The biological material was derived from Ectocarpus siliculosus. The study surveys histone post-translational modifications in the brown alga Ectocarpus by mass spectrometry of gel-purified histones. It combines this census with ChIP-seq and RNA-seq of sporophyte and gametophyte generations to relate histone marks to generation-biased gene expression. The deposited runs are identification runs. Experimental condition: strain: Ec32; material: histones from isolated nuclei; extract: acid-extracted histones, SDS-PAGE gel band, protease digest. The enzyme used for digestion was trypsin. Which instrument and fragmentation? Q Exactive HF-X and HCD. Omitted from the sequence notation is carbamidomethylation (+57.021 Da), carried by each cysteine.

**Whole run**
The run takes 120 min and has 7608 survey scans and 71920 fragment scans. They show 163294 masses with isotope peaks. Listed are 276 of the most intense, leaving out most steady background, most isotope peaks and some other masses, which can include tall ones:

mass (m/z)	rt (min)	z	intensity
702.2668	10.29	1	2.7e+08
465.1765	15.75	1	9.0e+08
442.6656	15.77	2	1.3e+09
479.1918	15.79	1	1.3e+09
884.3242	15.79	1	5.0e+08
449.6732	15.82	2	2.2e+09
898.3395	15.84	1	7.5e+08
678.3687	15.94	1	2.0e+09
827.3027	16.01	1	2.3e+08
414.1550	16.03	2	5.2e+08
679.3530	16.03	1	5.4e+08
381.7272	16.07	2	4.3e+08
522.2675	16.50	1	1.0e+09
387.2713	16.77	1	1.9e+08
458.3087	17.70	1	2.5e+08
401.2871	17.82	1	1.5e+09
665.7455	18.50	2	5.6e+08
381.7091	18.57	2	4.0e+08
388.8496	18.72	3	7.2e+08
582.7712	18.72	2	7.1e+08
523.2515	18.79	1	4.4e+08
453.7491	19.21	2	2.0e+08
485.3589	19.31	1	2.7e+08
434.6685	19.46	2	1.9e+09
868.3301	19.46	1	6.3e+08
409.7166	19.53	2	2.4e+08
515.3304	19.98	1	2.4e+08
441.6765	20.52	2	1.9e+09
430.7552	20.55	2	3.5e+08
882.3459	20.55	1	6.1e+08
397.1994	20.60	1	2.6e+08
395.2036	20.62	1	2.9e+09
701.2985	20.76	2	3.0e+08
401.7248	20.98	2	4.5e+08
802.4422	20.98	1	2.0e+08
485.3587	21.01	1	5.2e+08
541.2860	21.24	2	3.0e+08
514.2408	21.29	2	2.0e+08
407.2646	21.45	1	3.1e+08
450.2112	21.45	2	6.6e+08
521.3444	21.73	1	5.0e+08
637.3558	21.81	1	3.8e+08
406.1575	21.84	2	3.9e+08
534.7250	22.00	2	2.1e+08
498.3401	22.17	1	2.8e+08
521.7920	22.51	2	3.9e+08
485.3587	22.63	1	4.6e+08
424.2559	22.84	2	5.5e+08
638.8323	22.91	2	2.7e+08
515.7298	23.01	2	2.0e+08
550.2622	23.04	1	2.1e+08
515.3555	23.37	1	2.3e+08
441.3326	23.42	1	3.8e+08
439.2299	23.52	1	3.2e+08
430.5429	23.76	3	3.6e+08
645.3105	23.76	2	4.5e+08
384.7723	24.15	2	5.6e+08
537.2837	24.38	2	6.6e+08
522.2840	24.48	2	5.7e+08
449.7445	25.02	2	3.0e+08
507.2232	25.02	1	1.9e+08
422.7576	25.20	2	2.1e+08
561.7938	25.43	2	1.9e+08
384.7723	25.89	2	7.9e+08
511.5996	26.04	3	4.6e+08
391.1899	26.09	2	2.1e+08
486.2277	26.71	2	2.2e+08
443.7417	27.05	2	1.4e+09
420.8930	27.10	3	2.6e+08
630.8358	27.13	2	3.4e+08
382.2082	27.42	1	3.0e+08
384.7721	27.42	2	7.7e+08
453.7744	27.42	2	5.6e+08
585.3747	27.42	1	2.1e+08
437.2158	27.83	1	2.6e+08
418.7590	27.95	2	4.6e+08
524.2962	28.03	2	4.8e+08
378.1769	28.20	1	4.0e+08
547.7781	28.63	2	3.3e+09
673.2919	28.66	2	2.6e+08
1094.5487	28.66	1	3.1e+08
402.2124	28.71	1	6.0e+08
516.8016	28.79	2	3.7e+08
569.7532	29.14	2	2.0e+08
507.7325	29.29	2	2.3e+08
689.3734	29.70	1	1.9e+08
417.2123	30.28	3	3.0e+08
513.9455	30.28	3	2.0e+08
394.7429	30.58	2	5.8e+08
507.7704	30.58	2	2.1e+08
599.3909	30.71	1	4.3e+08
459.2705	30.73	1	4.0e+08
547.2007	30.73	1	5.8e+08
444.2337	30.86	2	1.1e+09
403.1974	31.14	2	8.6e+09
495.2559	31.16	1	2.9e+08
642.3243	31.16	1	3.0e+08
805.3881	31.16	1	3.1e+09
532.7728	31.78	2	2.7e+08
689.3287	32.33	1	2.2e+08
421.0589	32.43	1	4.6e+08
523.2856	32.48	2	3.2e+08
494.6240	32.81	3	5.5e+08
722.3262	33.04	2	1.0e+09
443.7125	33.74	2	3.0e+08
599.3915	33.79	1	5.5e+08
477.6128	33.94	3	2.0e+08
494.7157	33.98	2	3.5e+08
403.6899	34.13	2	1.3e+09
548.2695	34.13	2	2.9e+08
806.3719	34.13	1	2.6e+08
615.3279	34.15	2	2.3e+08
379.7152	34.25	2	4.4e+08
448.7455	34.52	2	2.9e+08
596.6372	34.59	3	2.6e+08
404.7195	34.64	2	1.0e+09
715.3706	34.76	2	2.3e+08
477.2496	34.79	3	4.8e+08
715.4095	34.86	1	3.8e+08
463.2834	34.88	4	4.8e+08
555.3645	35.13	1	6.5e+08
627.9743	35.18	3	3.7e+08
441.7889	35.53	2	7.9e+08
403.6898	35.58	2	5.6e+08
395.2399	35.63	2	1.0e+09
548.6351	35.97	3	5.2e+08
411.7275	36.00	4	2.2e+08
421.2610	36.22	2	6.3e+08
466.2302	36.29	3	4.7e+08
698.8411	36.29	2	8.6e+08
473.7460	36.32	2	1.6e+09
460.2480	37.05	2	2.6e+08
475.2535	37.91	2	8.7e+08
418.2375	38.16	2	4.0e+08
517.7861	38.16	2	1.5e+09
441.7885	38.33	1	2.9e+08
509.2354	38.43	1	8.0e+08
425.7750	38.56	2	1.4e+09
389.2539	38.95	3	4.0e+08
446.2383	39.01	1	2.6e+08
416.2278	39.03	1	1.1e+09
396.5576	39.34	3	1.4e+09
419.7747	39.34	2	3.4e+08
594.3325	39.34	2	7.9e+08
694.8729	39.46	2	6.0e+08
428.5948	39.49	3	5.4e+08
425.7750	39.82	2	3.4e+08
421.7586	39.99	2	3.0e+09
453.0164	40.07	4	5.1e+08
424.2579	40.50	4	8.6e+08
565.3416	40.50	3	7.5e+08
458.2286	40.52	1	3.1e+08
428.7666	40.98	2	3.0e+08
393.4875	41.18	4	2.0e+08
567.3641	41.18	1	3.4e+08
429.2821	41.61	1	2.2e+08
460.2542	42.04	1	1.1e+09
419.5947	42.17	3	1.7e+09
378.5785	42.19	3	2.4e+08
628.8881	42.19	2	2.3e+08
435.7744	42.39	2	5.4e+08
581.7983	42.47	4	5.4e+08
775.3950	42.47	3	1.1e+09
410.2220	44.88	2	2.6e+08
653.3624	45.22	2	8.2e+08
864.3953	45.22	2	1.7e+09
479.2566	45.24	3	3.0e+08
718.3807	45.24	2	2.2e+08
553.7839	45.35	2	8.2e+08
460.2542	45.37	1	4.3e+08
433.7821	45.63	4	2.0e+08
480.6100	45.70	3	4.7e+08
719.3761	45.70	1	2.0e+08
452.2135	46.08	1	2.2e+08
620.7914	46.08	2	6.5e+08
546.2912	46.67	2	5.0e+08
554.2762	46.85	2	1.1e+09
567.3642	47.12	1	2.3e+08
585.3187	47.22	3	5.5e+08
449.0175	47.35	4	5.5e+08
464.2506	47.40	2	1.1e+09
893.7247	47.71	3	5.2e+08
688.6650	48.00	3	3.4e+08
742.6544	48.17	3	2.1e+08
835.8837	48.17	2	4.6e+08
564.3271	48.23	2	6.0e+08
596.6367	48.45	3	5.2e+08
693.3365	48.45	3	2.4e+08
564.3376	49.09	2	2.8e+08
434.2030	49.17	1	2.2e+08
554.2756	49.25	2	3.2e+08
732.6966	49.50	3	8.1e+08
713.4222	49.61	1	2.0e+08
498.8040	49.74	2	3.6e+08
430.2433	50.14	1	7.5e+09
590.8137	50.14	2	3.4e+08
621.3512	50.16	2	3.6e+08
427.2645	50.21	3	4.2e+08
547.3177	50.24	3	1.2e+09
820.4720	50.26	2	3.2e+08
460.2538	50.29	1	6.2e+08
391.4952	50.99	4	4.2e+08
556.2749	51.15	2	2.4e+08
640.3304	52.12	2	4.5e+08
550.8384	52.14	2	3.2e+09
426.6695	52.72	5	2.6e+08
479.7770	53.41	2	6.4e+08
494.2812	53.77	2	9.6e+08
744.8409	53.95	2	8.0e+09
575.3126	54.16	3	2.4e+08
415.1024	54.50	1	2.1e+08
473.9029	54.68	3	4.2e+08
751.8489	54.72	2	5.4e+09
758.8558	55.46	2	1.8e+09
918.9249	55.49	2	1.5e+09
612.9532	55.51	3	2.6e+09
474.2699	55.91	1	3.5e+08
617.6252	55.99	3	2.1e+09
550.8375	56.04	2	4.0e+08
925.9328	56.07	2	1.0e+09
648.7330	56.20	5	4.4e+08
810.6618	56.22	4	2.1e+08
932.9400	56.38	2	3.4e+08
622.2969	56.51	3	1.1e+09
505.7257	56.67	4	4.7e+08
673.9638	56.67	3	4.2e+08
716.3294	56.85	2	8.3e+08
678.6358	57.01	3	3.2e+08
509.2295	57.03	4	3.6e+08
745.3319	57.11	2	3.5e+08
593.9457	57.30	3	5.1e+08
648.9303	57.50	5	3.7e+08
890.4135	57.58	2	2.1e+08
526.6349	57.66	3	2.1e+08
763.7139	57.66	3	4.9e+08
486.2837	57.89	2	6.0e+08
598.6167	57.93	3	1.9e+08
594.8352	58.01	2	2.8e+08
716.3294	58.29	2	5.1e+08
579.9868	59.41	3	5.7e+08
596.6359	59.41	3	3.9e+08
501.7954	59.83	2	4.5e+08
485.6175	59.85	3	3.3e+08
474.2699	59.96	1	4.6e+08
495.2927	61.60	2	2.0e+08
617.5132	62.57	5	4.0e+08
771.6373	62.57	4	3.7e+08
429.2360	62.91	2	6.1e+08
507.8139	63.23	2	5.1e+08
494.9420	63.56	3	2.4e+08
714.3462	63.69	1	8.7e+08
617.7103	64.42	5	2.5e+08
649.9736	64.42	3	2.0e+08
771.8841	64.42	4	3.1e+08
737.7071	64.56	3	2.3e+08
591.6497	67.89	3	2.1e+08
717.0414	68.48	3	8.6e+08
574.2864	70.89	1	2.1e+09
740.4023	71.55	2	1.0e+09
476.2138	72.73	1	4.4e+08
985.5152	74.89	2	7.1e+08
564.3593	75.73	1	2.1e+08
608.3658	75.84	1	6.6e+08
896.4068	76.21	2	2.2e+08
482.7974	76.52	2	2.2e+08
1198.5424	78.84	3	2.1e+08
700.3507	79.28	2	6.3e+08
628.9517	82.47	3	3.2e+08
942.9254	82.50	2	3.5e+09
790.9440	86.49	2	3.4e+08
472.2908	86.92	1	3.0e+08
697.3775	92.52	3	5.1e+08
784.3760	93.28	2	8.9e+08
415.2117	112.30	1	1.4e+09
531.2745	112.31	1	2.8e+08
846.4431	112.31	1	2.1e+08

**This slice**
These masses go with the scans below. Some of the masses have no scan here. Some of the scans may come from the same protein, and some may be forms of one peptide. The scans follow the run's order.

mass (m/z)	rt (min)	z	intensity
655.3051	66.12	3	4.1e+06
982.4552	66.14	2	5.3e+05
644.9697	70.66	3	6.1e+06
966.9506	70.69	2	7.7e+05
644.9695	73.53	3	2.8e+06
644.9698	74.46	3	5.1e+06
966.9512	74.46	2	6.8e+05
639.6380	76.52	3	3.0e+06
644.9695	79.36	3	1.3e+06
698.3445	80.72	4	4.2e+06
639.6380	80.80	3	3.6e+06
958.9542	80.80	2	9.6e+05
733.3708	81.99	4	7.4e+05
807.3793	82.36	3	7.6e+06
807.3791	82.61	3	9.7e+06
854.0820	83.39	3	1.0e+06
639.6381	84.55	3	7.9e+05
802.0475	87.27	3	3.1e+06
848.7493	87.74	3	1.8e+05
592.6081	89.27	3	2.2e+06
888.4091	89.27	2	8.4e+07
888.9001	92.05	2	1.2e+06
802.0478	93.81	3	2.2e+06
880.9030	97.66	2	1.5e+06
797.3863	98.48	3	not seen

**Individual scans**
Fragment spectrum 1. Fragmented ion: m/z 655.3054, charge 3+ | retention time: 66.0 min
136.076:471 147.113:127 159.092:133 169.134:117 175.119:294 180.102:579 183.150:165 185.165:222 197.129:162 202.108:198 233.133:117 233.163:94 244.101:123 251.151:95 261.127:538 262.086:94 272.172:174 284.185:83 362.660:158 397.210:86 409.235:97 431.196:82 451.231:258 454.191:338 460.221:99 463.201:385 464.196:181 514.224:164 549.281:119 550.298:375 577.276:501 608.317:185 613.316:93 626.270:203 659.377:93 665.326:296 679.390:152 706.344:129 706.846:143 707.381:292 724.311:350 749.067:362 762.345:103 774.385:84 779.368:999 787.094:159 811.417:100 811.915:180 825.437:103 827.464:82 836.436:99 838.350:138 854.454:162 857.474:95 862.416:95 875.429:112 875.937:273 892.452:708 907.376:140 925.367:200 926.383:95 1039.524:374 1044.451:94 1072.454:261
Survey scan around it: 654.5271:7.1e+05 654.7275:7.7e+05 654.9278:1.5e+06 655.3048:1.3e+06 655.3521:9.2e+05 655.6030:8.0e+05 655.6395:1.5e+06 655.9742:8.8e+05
Best match: RGM(diox)SIM(ox)NSFINDVFER (fairly high, 85%)
Annotation: y6 779.368, y7 892.452, internal IM(ox) 261.127, b5 577.276, b8^2 463.201, y4 550.298, y8 1039.524, b6 724.311, b8-H2O^2 454.191, y5 665.326, y1 175.119, b9 1072.454, y3 451.231, b4 464.196, b6^2 362.660, b8-H2O 907.376, b7 838.350, a5 549.281, internal IM(ox)-CO 233.133, y7-NH3 875.429, y6-NH3 762.345, internal M(ox)N 262.086

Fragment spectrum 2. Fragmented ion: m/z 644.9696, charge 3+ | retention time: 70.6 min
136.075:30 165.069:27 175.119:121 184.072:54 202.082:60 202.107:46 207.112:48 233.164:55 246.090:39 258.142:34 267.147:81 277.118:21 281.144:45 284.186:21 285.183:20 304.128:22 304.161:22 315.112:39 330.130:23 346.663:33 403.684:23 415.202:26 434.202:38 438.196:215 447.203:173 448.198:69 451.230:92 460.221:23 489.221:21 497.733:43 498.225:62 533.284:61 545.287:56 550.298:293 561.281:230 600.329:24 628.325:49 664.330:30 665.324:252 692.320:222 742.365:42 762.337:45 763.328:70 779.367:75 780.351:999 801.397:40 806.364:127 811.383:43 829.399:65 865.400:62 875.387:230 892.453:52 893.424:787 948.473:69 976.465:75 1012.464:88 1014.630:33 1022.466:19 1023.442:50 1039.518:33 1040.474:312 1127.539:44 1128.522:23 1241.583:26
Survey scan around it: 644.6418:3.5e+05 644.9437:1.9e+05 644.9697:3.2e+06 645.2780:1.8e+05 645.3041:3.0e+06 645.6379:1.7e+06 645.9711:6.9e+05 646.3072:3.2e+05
Relative to scan 1, this peptide measures about 31.01 Da lighter. Recurring here: that scan's y1, y3, y4 and y5.
Best match: RGM(ox)SIMNSFIN(deam)DVFER (high, 98%)
Annotation: y6 780.351, b9 1040.474, y4 550.298, y5 665.324, b5 561.281, b8-H2O 875.387, b6 692.320, b8-H2O^2 438.196, b8^2 447.203, b7 806.364, y1 175.119, y3 451.230, a9 1012.464, b9-CH4SO 976.465, y6-NH3 763.328, b4 448.198, b8-CH4SO 829.399, a5 533.284, internal NS 202.082, internal NS-H2O 184.072, b9-NH3 1023.442, b6-CH4SO 628.325, y6-H2O 762.337, b5^2 281.144, y9 1127.539, b7-CH4SO 742.365, internal MN 246.090, y3-NH3 434.202, b6^2 346.663, a6 664.330, y10 1241.583, b7^2 403.684, internal N(deam)DV 330.130, y2 304.161, internal FE 277.118

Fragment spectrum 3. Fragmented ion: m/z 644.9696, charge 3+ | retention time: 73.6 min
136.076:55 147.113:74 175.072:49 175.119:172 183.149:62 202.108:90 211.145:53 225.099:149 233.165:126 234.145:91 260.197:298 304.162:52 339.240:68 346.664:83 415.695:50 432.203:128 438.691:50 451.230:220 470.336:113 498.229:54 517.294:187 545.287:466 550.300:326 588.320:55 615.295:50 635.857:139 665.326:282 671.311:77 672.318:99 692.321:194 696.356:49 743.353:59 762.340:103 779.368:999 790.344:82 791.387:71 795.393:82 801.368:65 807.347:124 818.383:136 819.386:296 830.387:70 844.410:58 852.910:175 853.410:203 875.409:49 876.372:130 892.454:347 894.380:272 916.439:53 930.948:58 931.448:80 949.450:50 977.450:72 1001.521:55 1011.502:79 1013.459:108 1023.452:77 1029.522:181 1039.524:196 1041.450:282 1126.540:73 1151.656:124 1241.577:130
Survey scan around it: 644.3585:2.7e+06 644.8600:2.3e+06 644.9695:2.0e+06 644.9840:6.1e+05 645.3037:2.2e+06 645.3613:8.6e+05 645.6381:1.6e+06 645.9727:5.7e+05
The same precursor as scan 2, but 3 min later. A modification may sit on another residue here, which would move the fragments between the two sites. The peaks in common include that scan's b6, b6^2, y1, y2, y3, y4, y5 and y10.
Best match: RGMSIM(ox)N(deam)SFINDVFER (high, 98%)
Annotation: y6 779.368, b5 545.287, y7 892.454, y4 550.300, b9 1041.450, y5 665.326, b8 894.380, y3 451.230, y8 1039.524, b6 692.321, a5 517.294, y1 175.119, b8-H2O 876.372, y10 1241.577, b4 432.203, b7 807.347, a9 1013.459, y6-NH3 762.340, b6^2 346.664, b9-CH4SO 977.450, b8-CH4SO 830.387, b7-CH4SO 743.353, y2 304.162, b8-H2O^2 438.691

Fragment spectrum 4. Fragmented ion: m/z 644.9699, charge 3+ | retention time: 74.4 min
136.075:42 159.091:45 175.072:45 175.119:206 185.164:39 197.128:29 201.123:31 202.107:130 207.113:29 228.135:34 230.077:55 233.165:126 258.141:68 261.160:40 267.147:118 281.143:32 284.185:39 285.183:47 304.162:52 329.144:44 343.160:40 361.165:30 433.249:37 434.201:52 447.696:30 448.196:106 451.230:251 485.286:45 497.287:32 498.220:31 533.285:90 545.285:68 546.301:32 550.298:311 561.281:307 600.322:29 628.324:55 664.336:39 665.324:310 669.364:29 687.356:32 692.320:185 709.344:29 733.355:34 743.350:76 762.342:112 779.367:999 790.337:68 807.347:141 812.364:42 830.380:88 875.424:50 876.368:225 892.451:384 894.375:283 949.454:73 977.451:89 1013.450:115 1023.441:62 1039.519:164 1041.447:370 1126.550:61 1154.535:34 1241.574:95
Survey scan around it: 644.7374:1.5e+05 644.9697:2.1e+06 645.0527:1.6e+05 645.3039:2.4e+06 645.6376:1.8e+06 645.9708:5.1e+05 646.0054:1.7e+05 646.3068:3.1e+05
The same precursor as scan 2, but 4 min later. A modification may sit on another residue here, which would move the fragments between the two sites. The peaks in common include scan 2's b5^2, b6, y1, y2, y3, y4, y5 and y10.
Best match: RGM(ox)SIMN(deam)SFINDVFER (high, 99%)
Annotation: y6 779.367, y7 892.451, b9 1041.447, y4 550.298, y5 665.324, b5 561.281, b8 894.375, y3 451.230, b8-H2O 876.368, y1 175.119, b6 692.320, y8 1039.519, b7 807.347, internal FI-CO 233.165, a9 1013.450, y6-NH3 762.342, b4 448.196, y10 1241.574, a5 533.285, b9-CH4SO 977.451, b8-CH4SO 830.380, y12^2 743.350, b9-H2O 1023.441, y9 1126.550, b6-CH4SO 628.324, internal ND 230.077, y3-NH3 434.201, y2 304.162, y7-NH3 875.424, internal NDV 329.144, internal FI 261.160, internal IND 343.160, internal IN 228.135, b10 1154.535, b5^2 281.143, internal SI 201.123, b3 361.165, b8^2 447.696

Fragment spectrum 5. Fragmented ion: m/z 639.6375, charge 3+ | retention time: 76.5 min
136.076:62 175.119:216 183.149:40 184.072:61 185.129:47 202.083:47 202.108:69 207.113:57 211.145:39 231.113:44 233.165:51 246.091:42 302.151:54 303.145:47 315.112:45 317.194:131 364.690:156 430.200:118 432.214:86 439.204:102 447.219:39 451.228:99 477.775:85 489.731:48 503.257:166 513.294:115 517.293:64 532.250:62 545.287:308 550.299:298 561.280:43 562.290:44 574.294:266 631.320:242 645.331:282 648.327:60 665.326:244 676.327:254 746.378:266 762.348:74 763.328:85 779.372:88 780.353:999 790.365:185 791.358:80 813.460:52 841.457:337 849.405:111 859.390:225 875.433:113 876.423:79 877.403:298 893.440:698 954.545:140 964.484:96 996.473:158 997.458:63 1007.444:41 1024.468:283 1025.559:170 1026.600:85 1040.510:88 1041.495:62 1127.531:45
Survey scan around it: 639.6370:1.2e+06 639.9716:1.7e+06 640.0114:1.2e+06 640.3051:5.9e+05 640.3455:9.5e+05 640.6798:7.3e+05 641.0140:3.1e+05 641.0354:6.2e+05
Relative to scan 2, the neutral mass is about 16.00 Da lighter. Shared peaks include scan 2's y1, y3, y4, y5, y6 and y9. Moved by the same mass, divided by the ion's charge: scan 2's b5 to 545.287, b6 to 676.327, b7 to 790.365, b8^2 to 439.204, b9 to 1024.468.
Best match: RGMSIMNSFIN(deam)DVFER (high, 98%)
Annotation: y6 780.353, y7 893.440, b5 545.287, y4 550.299, b8 877.403, b9 1024.468, b6 676.327, y5 665.326, b8-H2O 859.390, y1 175.119, b7 790.365, a9 996.473, b8-H2O^2 430.200, y7-H2O 875.433, a8 849.405, b8^2 439.204, y3 451.228, y8 1040.510, y6-NH3 763.328, y6-H2O 762.348, a5 517.293, internal NS-H2O 184.072, internal NS 202.083, y9 1127.531, internal MN 246.091, b9-NH3 1007.444, y7^2 447.219

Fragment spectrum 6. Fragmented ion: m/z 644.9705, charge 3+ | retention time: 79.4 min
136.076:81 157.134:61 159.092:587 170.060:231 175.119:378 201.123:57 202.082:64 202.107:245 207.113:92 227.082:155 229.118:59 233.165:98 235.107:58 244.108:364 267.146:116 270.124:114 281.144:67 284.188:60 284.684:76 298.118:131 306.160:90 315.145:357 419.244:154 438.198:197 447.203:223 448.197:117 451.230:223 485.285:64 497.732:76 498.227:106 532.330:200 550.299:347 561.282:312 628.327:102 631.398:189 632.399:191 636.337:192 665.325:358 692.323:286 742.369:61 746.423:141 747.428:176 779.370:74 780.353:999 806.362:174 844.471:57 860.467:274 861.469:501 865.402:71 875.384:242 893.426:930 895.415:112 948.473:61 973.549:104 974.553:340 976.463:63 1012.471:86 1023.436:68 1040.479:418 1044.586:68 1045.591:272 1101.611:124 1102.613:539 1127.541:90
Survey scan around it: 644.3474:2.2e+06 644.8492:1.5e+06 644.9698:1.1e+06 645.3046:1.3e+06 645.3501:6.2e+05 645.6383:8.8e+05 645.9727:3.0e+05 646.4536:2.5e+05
Same precursor as scan 4, but 5 min later. A modification may sit on another residue here, which would move the fragments between the two sites. The peaks in common include that scan's b4, b5, b5^2, b6, y1, y3, y4 and y5.
Best match: RGM(ox)SIMNSFIN(deam)DVFER (high, 99%)
Annotation: y6 780.353, y1 175.119, y5 665.325, y4 550.299, b5 561.282, b6 692.323, b8-H2O 875.384, y3 451.230, b8^2 447.203, b8-H2O^2 438.198, b7 806.362, b4 448.197, b6-CH4SO 628.327, internal SF-CO 207.113, y9 1127.541, b9-NH3 1023.436, b5^2 281.144, internal NS 202.082, b9-CH4SO 976.463, b7-CH4SO 742.369, internal IN(deam) 229.118, internal SF 235.107, internal SI 201.123

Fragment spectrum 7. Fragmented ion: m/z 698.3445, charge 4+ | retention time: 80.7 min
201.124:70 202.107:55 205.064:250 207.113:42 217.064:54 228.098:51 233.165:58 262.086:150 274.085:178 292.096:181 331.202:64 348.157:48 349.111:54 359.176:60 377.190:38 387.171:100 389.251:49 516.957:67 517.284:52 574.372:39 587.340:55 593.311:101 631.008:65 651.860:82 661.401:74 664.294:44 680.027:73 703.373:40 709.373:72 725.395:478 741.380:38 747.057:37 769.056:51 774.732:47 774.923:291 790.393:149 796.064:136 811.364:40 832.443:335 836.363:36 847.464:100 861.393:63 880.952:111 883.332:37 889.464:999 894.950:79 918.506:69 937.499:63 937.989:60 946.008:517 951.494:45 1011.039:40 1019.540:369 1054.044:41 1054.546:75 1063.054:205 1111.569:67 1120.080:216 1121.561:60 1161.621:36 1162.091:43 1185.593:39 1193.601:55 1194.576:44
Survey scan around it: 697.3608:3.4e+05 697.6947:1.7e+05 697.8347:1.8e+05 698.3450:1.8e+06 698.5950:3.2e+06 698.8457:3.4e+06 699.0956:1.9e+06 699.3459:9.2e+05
Best match: GM(ox)SIM(ox)NSFINDVFERVAGESGKLTR (high, 99%)
Annotation: y16^2 889.464, y17^2 946.008, y13^2 725.395, y18^2 1019.540, y15^2 832.443, y14^2 774.923, b2 205.064, y20^2 1120.080, y19^2 1063.054, b3 292.096, b3-H2O 274.085, internal M(ox)N 262.086, y21^3 796.064, y16-NH3^2 880.952, y16^3 593.311, y8 847.464, b4-H2O 387.171, y12^2 651.860, y19-NH3^2 1054.546, y6 661.401, y18^3 680.027, internal SI 201.124, y9 918.506, y20-NH3^2 1111.569, y14^3 516.957, y17^3 631.008, y6^2 331.202, y17-NH3^2 937.499, y21^2 1193.601, y11^2 587.340, b3-CH4SO 228.098, y3 389.251, internal M(ox)SI 348.157, y19-H2O^2 1054.044, y18-NH3^2 1011.039, y5 574.372, b8-NH3 883.332, y20^3 747.057, b8-CH4SO 836.363

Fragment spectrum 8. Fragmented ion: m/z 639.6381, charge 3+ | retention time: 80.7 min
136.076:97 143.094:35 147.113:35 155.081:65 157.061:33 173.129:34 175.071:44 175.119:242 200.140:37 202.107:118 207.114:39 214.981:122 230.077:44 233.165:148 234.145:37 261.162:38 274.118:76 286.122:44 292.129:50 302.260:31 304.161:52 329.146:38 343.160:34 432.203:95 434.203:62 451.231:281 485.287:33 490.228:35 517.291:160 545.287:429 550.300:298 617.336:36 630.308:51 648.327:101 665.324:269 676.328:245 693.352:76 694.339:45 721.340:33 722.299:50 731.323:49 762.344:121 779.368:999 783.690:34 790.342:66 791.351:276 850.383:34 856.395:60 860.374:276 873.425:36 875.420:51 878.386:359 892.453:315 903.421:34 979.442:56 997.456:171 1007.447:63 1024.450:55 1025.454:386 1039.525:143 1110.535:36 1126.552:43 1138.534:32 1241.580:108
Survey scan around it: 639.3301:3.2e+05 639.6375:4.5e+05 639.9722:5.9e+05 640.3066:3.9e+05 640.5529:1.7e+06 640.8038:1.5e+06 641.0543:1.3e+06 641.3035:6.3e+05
Same precursor as scan 5, but 4 min later. A modification may sit on another residue here, which would move the fragments between the two sites. The peaks in common include scan 5's b5, b6, y1, y3, y4 and y5.
Best match: RGMSIMN(deam)SFINDVFER (high, 99%)
Annotation: y6 779.368, b5 545.287, b9 1025.454, b8 878.386, y7 892.453, y4 550.300, y3 451.231, b7 791.351, b8-H2O 860.374, y5 665.324, b6 676.328, y1 175.119, a9 997.456, a5 517.291, internal FI-CO 233.165, y8 1039.525, y6-NH3 762.344, y10 1241.580, b4 432.203, b9-H2O 1007.447, y3-NH3 434.203, y2 304.161, y7-NH3 875.420, internal ND 230.077, y9 1126.552, internal NDV 329.146, internal FI 261.162, internal FIND 490.228, internal IND 343.160, b10 1138.534

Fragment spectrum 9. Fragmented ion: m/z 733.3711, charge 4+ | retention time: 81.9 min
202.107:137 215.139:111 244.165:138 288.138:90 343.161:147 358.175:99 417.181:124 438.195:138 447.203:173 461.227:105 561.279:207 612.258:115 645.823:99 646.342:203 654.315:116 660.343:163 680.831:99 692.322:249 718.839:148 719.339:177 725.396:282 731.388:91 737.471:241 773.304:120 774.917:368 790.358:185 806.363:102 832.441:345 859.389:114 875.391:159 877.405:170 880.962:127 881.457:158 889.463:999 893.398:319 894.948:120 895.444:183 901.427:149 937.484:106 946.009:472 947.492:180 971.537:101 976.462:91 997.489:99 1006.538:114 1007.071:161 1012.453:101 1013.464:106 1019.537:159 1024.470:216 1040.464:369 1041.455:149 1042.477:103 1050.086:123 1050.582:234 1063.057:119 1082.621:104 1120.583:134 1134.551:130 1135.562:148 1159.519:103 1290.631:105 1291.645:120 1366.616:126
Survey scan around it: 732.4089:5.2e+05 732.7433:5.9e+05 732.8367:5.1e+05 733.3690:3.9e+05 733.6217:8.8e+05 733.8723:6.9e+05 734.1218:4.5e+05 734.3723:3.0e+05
Against scan 7, this peptide measures about 140.11 Da heavier. The peaks in common include that scan's y13^2, y15^2, y16^2, y17^2, y18^2 and y19^2.
Best match: RGM(ox)SIMNSFINDVFERVAGESGKLTR (fairly high, 85%) / RGMSIM(ox)NSFINDVFERVAGESGKLTR (very low, 5%)
Annotation, taking the likeliest candidate: y16^2 889.463, y17^2 946.009, b9 1040.464, y15^2 832.441, b8 893.398, y13^2 725.396, b6 692.322, b5 561.279, b8^2 447.203, b8-H2O 875.391, y18^2 1019.537, internal IND 343.161, b8-H2O^2 438.195, y19^2 1063.057, internal LT 215.139, y17-NH3^2 937.484, b7 806.363, b9-CH4SO 976.462

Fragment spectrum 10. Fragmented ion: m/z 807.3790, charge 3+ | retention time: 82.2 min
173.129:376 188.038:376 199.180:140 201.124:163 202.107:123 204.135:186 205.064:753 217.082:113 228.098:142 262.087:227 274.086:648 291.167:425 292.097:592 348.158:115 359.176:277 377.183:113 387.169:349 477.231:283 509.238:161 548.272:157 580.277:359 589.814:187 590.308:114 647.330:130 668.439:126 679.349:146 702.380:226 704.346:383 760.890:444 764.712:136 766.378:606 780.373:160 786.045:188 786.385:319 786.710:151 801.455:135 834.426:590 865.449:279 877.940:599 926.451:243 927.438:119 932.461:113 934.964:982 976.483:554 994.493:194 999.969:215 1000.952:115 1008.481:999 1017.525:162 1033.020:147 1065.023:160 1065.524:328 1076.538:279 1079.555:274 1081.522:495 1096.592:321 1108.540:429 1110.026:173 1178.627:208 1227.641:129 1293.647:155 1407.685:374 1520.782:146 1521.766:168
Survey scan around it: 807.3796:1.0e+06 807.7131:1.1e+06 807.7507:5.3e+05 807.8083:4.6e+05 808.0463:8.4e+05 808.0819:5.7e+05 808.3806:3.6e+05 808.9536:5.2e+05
Relative to scan 7, the neutral mass is about 370.23 Da lighter. Recurring here: that scan's b2 and b3. Moved by the same mass, divided by the ion's charge: scan 7's y5 to 204.135 (y2 here), y6 to 291.167 (y3 here), y8 to 477.231 (y5 here), y9 to 548.272 (y6 here), y14^2 to 589.814 (y11^2 here).
Best match: GM(ox)SIM(ox)NSFINDVFERVAGESGK (high, 99%)
Annotation: y18^2 1008.481, y17^2 934.964, b2 205.064, b3-H2O 274.086, y16^2 877.940, b3 292.097, y15^2 834.426, y18-CH4SO^2 976.483, y14^2 760.890, y20^2 1108.540, y3 291.167, y13^2 704.346, internal SI-CO 173.129, y13 1407.685, b4-H2O 387.169, y19^2 13C 1065.524, p-CH4SO^3 13C 786.385, y5 477.231, y20-CH4SO^2 1076.538, y10 1079.555, y17-NH3^2 926.451, internal M(ox)N 262.087, y18-NH3^2 999.969, y11 1178.627, p-CH4SO^3 786.045, y11^2 589.814, y2 204.135, internal SI 201.124, y19^2 1065.023, y6 548.272, y12 1293.647, y19-CH4SO^2 1033.020, y14 1520.782, b3-CH4SO 228.098, internal M(ox)SI 348.158, internal ES 217.082

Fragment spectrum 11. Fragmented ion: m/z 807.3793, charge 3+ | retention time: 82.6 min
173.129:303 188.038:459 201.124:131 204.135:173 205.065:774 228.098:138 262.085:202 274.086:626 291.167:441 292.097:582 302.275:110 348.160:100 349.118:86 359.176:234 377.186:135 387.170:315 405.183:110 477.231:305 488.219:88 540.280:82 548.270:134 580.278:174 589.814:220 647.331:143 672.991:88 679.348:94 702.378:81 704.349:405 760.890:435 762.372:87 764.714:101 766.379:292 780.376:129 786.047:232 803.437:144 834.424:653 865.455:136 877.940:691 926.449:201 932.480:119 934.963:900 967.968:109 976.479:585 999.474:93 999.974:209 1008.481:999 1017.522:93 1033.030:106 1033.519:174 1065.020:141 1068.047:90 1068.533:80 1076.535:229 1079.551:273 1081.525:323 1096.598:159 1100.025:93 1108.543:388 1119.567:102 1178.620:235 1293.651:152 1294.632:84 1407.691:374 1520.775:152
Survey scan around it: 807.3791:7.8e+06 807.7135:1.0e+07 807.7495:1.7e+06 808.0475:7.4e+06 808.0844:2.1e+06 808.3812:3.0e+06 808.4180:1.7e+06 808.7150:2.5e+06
The same precursor as scan 10 and at about the same time. Shared peaks include scan 10's y14, y14^2, y15^2, y16^2, y17^2, y18^2, y19^2 and y20^2.
Best match: GM(ox)SIM(ox)NSFINDVFERVAGESGK (high, 99%)
Annotation: y18^2 1008.481, y17^2 934.963, b2 205.065, y16^2 877.940, y15^2 834.424, b3-H2O 274.086, y18-CH4SO^2 976.479, b3 292.097, y3 291.167, y14^2 760.890, y13^2 704.349, y20^2 1108.543, y13 1407.691, b4-H2O 387.170, y5 477.231, internal SI-CO 173.129, y10 1079.551, y11 1178.620, p-CH4SO^3 786.047, y20-CH4SO^2 1076.535, y11^2 589.814, y18-NH3^2 999.974, internal M(ox)N 262.085, y17-NH3^2 926.449, y2 204.135, y12 1293.651, y14 1520.775, y8 803.437, y7 647.331, y19^2 1065.020, b3-CH4SO 228.098, a4 377.186, y6 548.270, internal SI 201.124, y9 932.480, b4 405.183, y19-CH4SO^2 1033.030, internal M(ox)SI 348.160, y20-NH3^2 1100.025, y18-H2O^2 999.474, b5-CH4SO 488.219, internal M(ox)NS 349.118, y10^2 540.280

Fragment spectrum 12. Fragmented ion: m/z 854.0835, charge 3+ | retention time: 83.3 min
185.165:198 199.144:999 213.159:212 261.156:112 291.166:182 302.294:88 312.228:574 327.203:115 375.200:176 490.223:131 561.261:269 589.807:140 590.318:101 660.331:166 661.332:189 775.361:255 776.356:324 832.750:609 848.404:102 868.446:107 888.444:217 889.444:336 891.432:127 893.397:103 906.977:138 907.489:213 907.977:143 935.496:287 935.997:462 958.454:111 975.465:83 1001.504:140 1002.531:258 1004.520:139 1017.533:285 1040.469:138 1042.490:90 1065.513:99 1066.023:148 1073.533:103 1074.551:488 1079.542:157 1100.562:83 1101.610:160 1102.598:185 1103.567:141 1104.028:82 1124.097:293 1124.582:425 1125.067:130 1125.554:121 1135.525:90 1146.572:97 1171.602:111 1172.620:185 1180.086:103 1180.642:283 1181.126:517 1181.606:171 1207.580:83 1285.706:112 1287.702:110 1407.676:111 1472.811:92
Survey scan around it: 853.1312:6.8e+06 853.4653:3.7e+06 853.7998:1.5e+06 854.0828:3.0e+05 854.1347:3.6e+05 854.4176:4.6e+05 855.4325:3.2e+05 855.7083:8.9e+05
Against scan 11, the neutral mass is about 140.11 Da heavier. Recurring here: that scan's y3, y10, y11^2 and y13.
Best match: RGMSIM(ox)NSFINDVFERVAGESGK (low, 60%) / RGM(ox)SIMNSFINDVFERVAGESGK (very low, 30%)
Annotation, taking the likeliest candidate: y3 291.166, y10 1079.542, y11^2 589.807, b9 1040.469, y13 1407.676, b8 893.397, p-NH3^3 848.404, b20^2 1135.525, b18^2 1042.490, b22^2 1207.580

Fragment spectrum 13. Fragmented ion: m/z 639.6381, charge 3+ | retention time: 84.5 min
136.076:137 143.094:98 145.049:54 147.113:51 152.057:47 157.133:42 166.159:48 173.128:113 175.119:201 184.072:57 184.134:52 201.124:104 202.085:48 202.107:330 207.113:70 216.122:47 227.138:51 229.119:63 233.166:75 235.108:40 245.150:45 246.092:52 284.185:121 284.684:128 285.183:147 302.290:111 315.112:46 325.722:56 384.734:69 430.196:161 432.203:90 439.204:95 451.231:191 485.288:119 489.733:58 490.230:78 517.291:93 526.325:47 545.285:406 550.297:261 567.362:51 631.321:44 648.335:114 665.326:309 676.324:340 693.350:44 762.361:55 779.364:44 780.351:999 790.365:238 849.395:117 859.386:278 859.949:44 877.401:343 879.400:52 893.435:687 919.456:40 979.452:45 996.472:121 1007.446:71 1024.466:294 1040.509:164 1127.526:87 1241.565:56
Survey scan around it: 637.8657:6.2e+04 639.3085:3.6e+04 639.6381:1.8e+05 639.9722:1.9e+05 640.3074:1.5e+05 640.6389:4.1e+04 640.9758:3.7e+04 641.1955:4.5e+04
Same precursor as scan 8, but 4 min later. A modification may sit on another residue here, which would move the fragments between the two sites. Shared peaks include scan 8's b4, b5, b6, y1, y3, y4, y5 and y10.
Best match: RGMSIMNSFIN(deam)DVFER (high, 99%)
Annotation: y6 780.351, y7 893.435, b5 545.285, b8 877.401, b6 676.324, y5 665.326, b9 1024.466, b8-H2O 859.386, y4 550.297, b7 790.365, y1 175.119, y3 451.231, y8 1040.509, b8-H2O^2 430.196, a9 996.472, a6 648.335, internal SI-CO 173.128, internal SI 201.124, b8^2 439.204, a5 517.291, b4 432.203, y9 1127.526, b9-NH3 1007.446, internal SF-CO 207.113, internal IN(deam) 229.119, y10 1241.565, internal MN 246.092, internal SF 235.108

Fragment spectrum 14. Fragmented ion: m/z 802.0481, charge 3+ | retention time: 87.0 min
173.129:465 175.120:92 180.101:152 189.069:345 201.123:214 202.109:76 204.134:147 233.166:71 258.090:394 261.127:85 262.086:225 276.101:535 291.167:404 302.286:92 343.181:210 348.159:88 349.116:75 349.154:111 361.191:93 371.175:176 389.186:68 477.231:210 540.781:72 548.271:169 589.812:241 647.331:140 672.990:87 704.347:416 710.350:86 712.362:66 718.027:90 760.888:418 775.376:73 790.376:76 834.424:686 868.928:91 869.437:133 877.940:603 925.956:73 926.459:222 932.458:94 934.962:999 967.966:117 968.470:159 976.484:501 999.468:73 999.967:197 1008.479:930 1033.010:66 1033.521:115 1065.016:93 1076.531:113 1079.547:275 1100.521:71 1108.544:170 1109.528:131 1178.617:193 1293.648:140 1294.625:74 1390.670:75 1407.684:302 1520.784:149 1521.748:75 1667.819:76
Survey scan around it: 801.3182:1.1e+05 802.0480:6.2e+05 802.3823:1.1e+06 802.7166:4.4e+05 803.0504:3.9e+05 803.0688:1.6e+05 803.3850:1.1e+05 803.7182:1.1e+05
Against scan 10, this peptide measures about 15.99 Da lighter. Recurring here: that scan's y14, y14^2, y15^2, y16^2, y17^2, y18^2, y19^2 and y20^2. Moved by the same mass: that scan's b2 to 189.069, b3 to 276.101.
Best match: GMSIM(ox)NSFINDVFERVAGESGK (high, 99%)
Annotation: y17^2 934.962, y18^2 1008.479, y15^2 834.424, y16^2 877.940, b3 276.101, y18-CH4SO^2 976.484, internal SI-CO 173.129, y14^2 760.888, y13^2 704.347, y3 291.167, b3-H2O 258.090, b2 189.069, y13 1407.684, y10 1079.547, y11^2 589.812, internal M(ox)N 262.086, internal SI 201.123, y5 477.231, y18-NH3^2 999.967, y11 1178.617, b4-H2O 371.175, y20^2 1108.544, y6 548.271, y14 1520.784, y2 204.134, y7 647.331, y12 1293.648, y16-H2O^2 13C 869.437, y20-CH4SO^2 1076.531, y19^2 1065.016, a4 361.191, y16-H2O^2 868.928, internal SIM(ox) 348.159, y19^3 710.350, internal IM(ox) 261.127, y13-NH3 1390.670, internal M(ox)NS 349.116, y18-H2O^2 999.468, y17-H2O^2 925.956, b4 389.186

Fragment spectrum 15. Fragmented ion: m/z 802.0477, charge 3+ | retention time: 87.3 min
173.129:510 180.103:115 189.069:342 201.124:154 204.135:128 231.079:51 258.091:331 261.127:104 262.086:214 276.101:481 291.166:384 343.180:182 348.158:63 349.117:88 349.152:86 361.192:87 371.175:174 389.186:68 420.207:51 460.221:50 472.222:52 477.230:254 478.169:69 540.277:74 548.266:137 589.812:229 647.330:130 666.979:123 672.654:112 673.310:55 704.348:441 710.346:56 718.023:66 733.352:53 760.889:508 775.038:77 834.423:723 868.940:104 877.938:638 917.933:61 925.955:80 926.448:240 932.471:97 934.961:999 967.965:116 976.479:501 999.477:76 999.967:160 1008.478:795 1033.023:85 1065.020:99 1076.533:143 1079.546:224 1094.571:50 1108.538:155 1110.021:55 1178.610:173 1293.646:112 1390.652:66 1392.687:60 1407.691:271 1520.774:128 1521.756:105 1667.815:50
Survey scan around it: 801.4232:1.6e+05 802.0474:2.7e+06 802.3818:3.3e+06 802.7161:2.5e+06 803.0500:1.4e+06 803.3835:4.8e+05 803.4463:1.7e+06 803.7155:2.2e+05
Same precursor as scan 14 and at about the same time. Recurring here: scan 14's y14^2, y15^2, y16^2, y17^2, y18^2, y19^2, y19^3 and y20^2.
Best match: GMSIM(ox)NSFINDVFERVAGESGK (high, 99%)
Annotation: y17^2 934.961, y18^2 1008.478, y15^2 834.423, y16^2 877.938, internal SI-CO 173.129, y14^2 760.889, y18-CH4SO^2 976.479, b3 276.101, y13^2 704.348, y3 291.166, b2 189.069, b3-H2O 258.091, y13 1407.691, y5 477.230, y17-NH3^2 926.448, y11^2 589.812, y10 1079.546, internal M(ox)N 262.086, b4-H2O 371.175, y11 1178.610, y18-NH3^2 999.967, y20^2 1108.538, internal SI 201.124, y20-CH4SO^2 1076.533, y6 548.266, y7 647.330, y2 204.135, y14 1520.774, y12 1293.646, internal IM(ox) 261.127, y16-H2O^2 868.940, y19^2 1065.020, y9 932.471, internal M(ox)NS 349.117, a4 361.192, internal NSF 349.152, y19-CH4SO^2 1033.023, y17-H2O^2 925.955, y18-H2O^2 999.477, y10^2 540.277, b4 389.186, y13-NH3 1390.652, internal SIM(ox) 348.158, y19^3 710.346, b5-CH4SO 472.222, y4 420.207

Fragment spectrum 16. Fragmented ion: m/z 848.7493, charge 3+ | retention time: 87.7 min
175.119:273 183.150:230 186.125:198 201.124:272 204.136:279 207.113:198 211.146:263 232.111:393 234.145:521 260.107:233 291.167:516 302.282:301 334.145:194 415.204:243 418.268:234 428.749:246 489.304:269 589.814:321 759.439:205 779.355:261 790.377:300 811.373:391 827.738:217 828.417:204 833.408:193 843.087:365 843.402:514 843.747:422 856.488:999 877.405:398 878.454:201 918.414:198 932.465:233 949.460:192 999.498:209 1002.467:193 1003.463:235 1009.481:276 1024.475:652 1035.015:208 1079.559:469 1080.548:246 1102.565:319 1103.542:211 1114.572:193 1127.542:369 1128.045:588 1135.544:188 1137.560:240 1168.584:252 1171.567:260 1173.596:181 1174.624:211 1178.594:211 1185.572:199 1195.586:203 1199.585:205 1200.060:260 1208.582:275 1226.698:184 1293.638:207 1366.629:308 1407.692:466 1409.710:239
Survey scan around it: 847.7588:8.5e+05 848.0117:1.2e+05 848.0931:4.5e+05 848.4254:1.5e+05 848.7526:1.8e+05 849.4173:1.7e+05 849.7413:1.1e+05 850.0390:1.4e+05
Against scan 11, the neutral mass is about 124.11 Da heavier. Shared peaks include scan 11's y2, y3, y10, y11^2, y12 and y13.
Best match: RGMSIMNSFINDVFERVAGESGK (high, 99%)
Annotation: b9 1024.475, b20^2 13C 1128.045, y3 291.167, y10 1079.559, y13 1407.692, b8 877.405, b20^2 1127.542, p-NH3^3 843.087, y11^2 589.814, b12 1366.629, b7 790.377, y2 204.136, b10 1137.560, y12 1293.638, b22^2 1199.585, y22-H2O^2 1185.572, y2-H2O 186.125, b16^2 949.460

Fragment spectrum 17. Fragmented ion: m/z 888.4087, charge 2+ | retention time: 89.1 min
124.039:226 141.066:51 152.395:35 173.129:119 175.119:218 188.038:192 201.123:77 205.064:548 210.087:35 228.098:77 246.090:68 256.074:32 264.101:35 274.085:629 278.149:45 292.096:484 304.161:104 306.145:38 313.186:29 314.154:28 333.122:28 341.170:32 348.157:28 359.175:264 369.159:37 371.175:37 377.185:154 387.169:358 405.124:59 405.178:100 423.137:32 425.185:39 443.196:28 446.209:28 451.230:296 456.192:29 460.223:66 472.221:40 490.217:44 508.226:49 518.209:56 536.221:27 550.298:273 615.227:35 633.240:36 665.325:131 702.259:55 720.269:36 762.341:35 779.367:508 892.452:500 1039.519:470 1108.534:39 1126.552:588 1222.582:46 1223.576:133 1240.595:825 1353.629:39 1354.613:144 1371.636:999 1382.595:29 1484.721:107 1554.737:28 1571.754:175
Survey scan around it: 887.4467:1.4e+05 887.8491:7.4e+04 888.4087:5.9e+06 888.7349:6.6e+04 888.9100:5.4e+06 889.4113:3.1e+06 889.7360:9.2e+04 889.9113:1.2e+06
Relative to scan 15, the neutral mass is about 628.32 Da lighter. Moved by the same mass: scan 15's y10 to 451.230 (y3 here), y11 to 550.298 (y4 here), y12 to 665.325 (y5 here), y13 to 779.367 (y6 here), y14 to 892.452 (y7 here).
Best match: GM(ox)SIMNSFINDVFER (high, 99%)
Annotation: y11 1371.636, y10 1240.595, b3-H2O 274.085, y9 1126.552, b2 205.064, y6 779.367, y7 892.452, b3 292.096, y8 1039.519, b4-H2O 387.169, y3 451.230, y4 550.298, internal IMN 359.175, y1 175.119, y13 1571.754, a4 377.185, y11-NH3 1354.613, y10-NH3 1223.576, y5 665.325, internal SI-CO 173.129, y12 1484.721, y2 304.161, b4 405.178, b3-CH4SO 228.098, internal SI 201.123, internal MN 246.090, b5-H2O 518.209, b2-CH4SO 141.066, a5 508.226, y10-H2O 1222.582, b5-CH4SO 472.221, y9-H2O 1108.534, y11-H2O 1353.629, b7-NH3 720.269, b6-NH3 633.240, a3 264.101, y6-NH3 762.341, internal MNS 333.122, internal M(ox)SI 348.157, internal SIMN 446.209, y13-NH3 1554.737, b5 536.221

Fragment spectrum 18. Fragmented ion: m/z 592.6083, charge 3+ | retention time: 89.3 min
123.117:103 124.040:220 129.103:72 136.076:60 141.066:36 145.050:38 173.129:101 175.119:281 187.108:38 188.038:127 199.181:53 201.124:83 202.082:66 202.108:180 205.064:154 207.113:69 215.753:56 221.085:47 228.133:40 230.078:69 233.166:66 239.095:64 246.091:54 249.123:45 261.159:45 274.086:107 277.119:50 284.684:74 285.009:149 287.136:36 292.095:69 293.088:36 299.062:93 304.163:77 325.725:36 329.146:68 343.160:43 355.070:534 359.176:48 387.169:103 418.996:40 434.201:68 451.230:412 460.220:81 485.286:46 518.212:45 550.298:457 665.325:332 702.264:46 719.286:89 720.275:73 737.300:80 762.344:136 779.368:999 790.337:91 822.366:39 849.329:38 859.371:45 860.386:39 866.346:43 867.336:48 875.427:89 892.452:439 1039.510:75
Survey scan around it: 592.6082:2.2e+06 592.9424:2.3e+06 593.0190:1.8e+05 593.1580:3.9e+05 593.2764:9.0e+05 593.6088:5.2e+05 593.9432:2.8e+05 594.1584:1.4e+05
The same neutral mass as scan 17, at another charge and at about the same time. The peaks in common include that scan's b3, y1, y2, y3, y4, y5, y6 and y7.
Best match: GM(ox)SIMNSFINDVFER (high, 99%)
Annotation: y6 779.368, y4 550.298, y7 892.452, y3 451.230, y5 665.325, y1 175.119, b2 205.064, y6-NH3 762.344, b3-H2O 274.086, b4-H2O 387.169, internal SI-CO 173.129, b7-H2O 719.286, y7-NH3 875.427, internal SI 201.124, b7 737.300, y2 304.163, b7-NH3 720.275, internal ND 230.078, b3 292.095, y3-NH3 434.201, internal NDV 329.146, internal NS 202.082, internal FI-CO 233.166, internal MN 246.091, internal FE 277.119, internal IMN 359.176, b8-NH3 867.336, internal FI 261.159, b5-H2O 518.212, internal FE-CO 249.123, internal IND 343.160, b8-H2O 866.346, internal IN 228.133, b2-CH4SO 141.066, y2-NH3 287.136

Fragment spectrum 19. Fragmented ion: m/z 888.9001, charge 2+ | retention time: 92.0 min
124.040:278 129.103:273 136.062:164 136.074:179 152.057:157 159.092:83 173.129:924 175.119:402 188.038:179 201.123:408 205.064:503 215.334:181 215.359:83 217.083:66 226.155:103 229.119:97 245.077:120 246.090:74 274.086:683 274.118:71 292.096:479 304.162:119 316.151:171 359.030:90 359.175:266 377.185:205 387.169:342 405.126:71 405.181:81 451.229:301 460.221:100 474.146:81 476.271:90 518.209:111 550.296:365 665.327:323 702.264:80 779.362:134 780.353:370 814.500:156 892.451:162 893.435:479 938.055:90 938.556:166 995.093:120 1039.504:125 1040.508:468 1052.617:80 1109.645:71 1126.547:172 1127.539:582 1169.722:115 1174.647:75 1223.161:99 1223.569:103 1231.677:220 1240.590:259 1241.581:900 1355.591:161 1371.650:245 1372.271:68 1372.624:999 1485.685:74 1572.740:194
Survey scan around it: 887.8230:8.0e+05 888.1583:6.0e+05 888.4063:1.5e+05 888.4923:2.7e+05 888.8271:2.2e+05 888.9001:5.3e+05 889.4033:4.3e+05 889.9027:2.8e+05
Relative to scan 18, the neutral mass is about 0.98 Da heavier. The peaks in common include scan 18's b2, b3, y1, y2, y3, y4 and y5. Moved by the same mass: scan 18's y6 to 780.353, y7 to 893.435.
Best match: GM(ox)SIMNSFIN(deam)DVFER (high, 98%)
Annotation: y11 1372.624, internal SI-CO 173.129, y10 1241.581, b3-H2O 274.086, y9 1127.539, b2 205.064, y7 893.435, b3 292.096, y8 1040.508, internal SI 201.123, y1 175.119, y6 780.353, y4 550.296, b4-H2O 387.169, y5 665.327, y3 451.229, internal IMN 359.175, a4 377.185, y13 1572.740, y11-NH3 1355.591, y2 304.162, b5-H2O 518.209, y10-H2O 1223.569, internal IN(deam) 229.119, b4 405.181, internal MN 246.090

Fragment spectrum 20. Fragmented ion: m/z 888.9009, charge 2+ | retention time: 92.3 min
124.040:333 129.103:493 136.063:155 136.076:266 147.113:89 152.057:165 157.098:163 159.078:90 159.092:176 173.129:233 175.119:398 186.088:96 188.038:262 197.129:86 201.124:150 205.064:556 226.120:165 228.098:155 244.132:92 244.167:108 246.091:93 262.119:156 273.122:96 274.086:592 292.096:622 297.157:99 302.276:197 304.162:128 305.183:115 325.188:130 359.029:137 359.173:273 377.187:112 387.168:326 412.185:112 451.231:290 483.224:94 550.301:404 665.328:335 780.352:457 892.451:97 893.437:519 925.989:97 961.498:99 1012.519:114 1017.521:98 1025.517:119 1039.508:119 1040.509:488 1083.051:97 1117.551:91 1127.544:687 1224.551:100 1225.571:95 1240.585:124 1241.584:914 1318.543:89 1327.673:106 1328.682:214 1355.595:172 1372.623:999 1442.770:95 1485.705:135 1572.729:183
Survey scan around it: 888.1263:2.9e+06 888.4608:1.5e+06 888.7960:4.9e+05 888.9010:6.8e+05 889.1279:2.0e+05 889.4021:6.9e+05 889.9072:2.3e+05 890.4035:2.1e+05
The same precursor as scan 19 and at about the same time. Recurring here: scan 19's y5, y6, y7, y8, y9, y10, y11 and y13.
Best match: GM(ox)SIMNSFIN(deam)DVFER (high, 99%)
Annotation: y11 1372.623, y10 1241.584, y9 1127.544, b3 292.096, b3-H2O 274.086, b2 205.064, y7 893.437, y8 1040.509, y6 780.352, y4 550.301, y1 175.119, y5 665.328, b4-H2O 387.168, y3 451.231, internal IMN 359.173, internal SI-CO 173.129, y13 1572.729, y11-NH3 1355.595, b3-CH4SO 228.098, internal SI 201.124, y12 1485.705, y2 304.162, y10-NH3 1224.551, internal MN 246.091

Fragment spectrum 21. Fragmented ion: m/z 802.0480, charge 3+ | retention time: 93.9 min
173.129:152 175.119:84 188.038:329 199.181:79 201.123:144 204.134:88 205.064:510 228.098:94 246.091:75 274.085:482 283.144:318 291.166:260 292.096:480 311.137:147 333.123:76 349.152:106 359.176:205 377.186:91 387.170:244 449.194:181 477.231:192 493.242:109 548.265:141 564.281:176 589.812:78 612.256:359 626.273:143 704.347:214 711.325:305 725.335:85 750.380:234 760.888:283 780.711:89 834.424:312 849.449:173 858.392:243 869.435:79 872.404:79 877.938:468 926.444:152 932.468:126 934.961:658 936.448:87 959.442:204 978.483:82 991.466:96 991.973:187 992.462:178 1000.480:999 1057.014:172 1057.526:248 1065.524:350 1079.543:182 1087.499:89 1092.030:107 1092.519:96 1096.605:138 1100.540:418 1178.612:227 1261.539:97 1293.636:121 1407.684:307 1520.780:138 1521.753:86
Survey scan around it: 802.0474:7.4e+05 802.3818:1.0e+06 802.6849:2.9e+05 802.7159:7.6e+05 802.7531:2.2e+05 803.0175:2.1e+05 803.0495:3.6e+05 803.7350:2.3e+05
Same precursor as scan 14, but 7 min later. A modification may sit on another residue here, which would move the fragments between the two sites. Shared peaks include that scan's y12, y13, y13^2, y14, y14^2, y15^2, y16^2 and y17^2.
Best match: GM(ox)SIMNSFINDVFERVAGESGK (high, 99%)
Annotation: y18^2 1000.480, y17^2 934.961, b2 205.064, b3-H2O 274.085, b3 292.096, y16^2 877.938, y20^2 1100.540, y15^2 834.424, y13 1407.684, y14^2 760.888, y3 291.166, b4-H2O 387.170, y11 1178.612, y13^2 704.347, internal IMN 359.176, y5 477.231, y18-NH3^2 991.973, y10 1079.543, y19^2 1057.014, internal SI-CO 173.129, y17-NH3^2 926.444, internal SI 201.123, y6 548.265, y14 1520.780, y12 1293.636, y20-NH3^2 1092.030, internal NSF 349.152, y18-H2O^2 991.466, b3-CH4SO 228.098, p-CH4SO^3 780.711, y2 204.134, y11^2 589.812, internal MNS 333.123, internal MN 246.091
Apparently also in the isolation window: IIGATIVGAGAGDMISEVSVAMQSK, charge 3, m/z 802.42; its peaks: y4 493.242, y5 564.281, y7 750.380, y8 849.449, y10 1065.524, b13 1096.605

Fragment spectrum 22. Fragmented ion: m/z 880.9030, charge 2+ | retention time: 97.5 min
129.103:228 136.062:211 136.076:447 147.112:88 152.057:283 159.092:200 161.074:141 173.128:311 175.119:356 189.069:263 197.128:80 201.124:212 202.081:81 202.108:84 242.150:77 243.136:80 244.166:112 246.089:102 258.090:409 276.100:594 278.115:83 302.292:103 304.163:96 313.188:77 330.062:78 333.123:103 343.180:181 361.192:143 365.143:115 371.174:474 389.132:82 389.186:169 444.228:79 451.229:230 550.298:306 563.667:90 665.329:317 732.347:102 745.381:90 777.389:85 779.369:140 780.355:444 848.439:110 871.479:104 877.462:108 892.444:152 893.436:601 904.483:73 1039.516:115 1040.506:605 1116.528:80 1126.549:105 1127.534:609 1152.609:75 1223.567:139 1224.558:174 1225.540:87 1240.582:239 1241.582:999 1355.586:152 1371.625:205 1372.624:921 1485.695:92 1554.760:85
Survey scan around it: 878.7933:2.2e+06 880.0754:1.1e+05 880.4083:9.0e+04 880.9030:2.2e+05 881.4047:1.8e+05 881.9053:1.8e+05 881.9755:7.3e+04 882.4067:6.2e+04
Relative to scan 19, this peptide measures about 15.99 Da lighter. Recurring here: scan 19's y4, y5, y6, y7, y8, y9, y10 and y11. Moved by the same mass: scan 19's b2 to 189.069, b3 to 276.100, b4 to 389.186.
Best match: GMSIMNSFIN(deam)DVFER (high, 98%)
Annotation: y10 1241.582, y11 1372.624, y9 1127.534, y8 1040.506, y7 893.436, b3 276.100, b4-H2O 371.174, y6 780.355, b3-H2O 258.090, y1 175.119, y5 665.329, internal SI-CO 173.128, y4 550.298, b2 189.069, y3 451.229, internal SI 201.124, y10-NH3 1224.558, b4 389.186, y11-NH3 1355.586, a4 361.192, a2 161.074, y10-H2O 1223.567, internal MNS 333.123, internal MN 246.089, y2 304.163, y12 1485.695, internal NS 202.081

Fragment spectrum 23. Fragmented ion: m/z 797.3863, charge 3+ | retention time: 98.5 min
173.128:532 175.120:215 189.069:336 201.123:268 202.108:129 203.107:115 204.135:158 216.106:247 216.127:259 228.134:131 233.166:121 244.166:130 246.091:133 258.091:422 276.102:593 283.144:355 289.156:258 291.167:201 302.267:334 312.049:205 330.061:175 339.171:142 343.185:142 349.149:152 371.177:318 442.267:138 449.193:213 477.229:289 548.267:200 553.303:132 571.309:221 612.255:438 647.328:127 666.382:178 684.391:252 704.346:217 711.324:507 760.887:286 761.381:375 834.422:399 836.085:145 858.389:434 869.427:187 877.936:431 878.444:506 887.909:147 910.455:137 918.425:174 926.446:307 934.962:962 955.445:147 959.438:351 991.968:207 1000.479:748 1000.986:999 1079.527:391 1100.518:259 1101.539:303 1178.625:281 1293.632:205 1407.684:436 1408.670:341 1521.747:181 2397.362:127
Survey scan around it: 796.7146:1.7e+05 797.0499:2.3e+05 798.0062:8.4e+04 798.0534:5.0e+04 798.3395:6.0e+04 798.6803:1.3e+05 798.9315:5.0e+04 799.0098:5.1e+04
Best match: GMSIMNSFINDVFERVAGESGK with an M+2 precursor (high, 99%)
Annotation: y18^2 13C 1000.986, y17^2 934.962, y18^2 1000.479, b3 276.102, internal SI-CO 173.128, y16^2 13C 878.444, y13 1407.684, y16^2 877.936, b3-H2O 258.091, y15^2 834.422, b2 189.069, b4-H2O 371.177, y17-NH3^2 926.446, y5 477.229, y14^2 760.887, y11 1178.625, internal SI 201.123, y13^2 704.346, y18-NH3^2 991.968, y12 1293.632, y3 291.167, y6 548.267, y16-NH3^2 869.427, y2 204.135, internal NSF 349.149, internal MN 246.091, internal IN 228.134, y7 647.328

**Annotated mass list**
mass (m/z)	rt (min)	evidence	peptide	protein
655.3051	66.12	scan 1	RGM(diox)SIM(ox)NSFINDVFER	Histone H2B (D7FWI8)
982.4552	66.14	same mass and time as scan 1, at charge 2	RGM(diox)SIM(ox)NSFINDVFER	Histone H2B (D7FWI8)
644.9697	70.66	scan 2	RGM(ox)SIMNSFIN(deam)DVFER	Histone H2B (D7FWI8)
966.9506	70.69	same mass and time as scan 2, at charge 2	RGM(ox)SIMNSFIN(deam)DVFER	Histone H2B (D7FWI8)
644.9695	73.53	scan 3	RGMSIM(ox)N(deam)SFINDVFER	Histone H2B (D7FWI8)
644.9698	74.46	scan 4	RGM(ox)SIMN(deam)SFINDVFER	Histone H2B (D7FWI8)
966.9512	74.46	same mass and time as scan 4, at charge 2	RGM(ox)SIMN(deam)SFINDVFER	Histone H2B (D7FWI8)
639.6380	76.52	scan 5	RGMSIMNSFIN(deam)DVFER	Histone H2B (D7FWI8)
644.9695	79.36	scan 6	RGM(ox)SIMNSFIN(deam)DVFER	Histone H2B (D7FWI8)
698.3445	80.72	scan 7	GM(ox)SIM(ox)NSFINDVFERVAGESGKLTR	Histone H2B (D7FWI8)
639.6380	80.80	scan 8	RGMSIMN(deam)SFINDVFER	Histone H2B (D7FWI8)
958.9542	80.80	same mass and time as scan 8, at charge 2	RGMSIMN(deam)SFINDVFER	Histone H2B (D7FWI8)
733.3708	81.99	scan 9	RGM(ox)SIMNSFINDVFERVAGESGKLTR (site uncertain)	Histone H2B (D7FWI8)
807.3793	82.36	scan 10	GM(ox)SIM(ox)NSFINDVFERVAGESGK	Histone H2B (D7FWI8)
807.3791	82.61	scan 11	GM(ox)SIM(ox)NSFINDVFERVAGESGK	Histone H2B (D7FWI8)
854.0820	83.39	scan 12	RGMSIM(ox)NSFINDVFERVAGESGK (site uncertain)	Histone H2B (D7FWI8)
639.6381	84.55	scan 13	RGMSIMNSFIN(deam)DVFER	Histone H2B (D7FWI8)
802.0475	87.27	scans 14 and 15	GMSIM(ox)NSFINDVFERVAGESGK	Histone H2B (D7FWI8)
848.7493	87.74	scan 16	RGMSIMNSFINDVFERVAGESGK	Histone H2B (D7FWI8)
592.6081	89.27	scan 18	GM(ox)SIMNSFINDVFER	Histone H2B (D7FWI8)
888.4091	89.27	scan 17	GM(ox)SIMNSFINDVFER	Histone H2B (D7FWI8)
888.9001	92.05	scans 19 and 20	GM(ox)SIMNSFIN(deam)DVFER	Histone H2B (D7FWI8)
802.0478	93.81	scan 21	GM(ox)SIMNSFINDVFERVAGESGK	Histone H2B (D7FWI8)
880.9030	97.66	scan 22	GMSIMNSFIN(deam)DVFER	Histone H2B (D7FWI8)
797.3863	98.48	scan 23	GMSIMNSFINDVFERVAGESGK with an M+2 precursor	Histone H2B (D7FWI8)

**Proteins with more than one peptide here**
- Scans 1, 2, 3, 4, 5, 6, 7, 8, 9, 10, 11, 12, 13, 14, 15, 16, 17, 18, 19, 20, 21, 22 and 23: 6 peptides of Histone H2B (Esi_0037_0094, D7FWI8). These scans cover residues 49-74 of its 116 residues.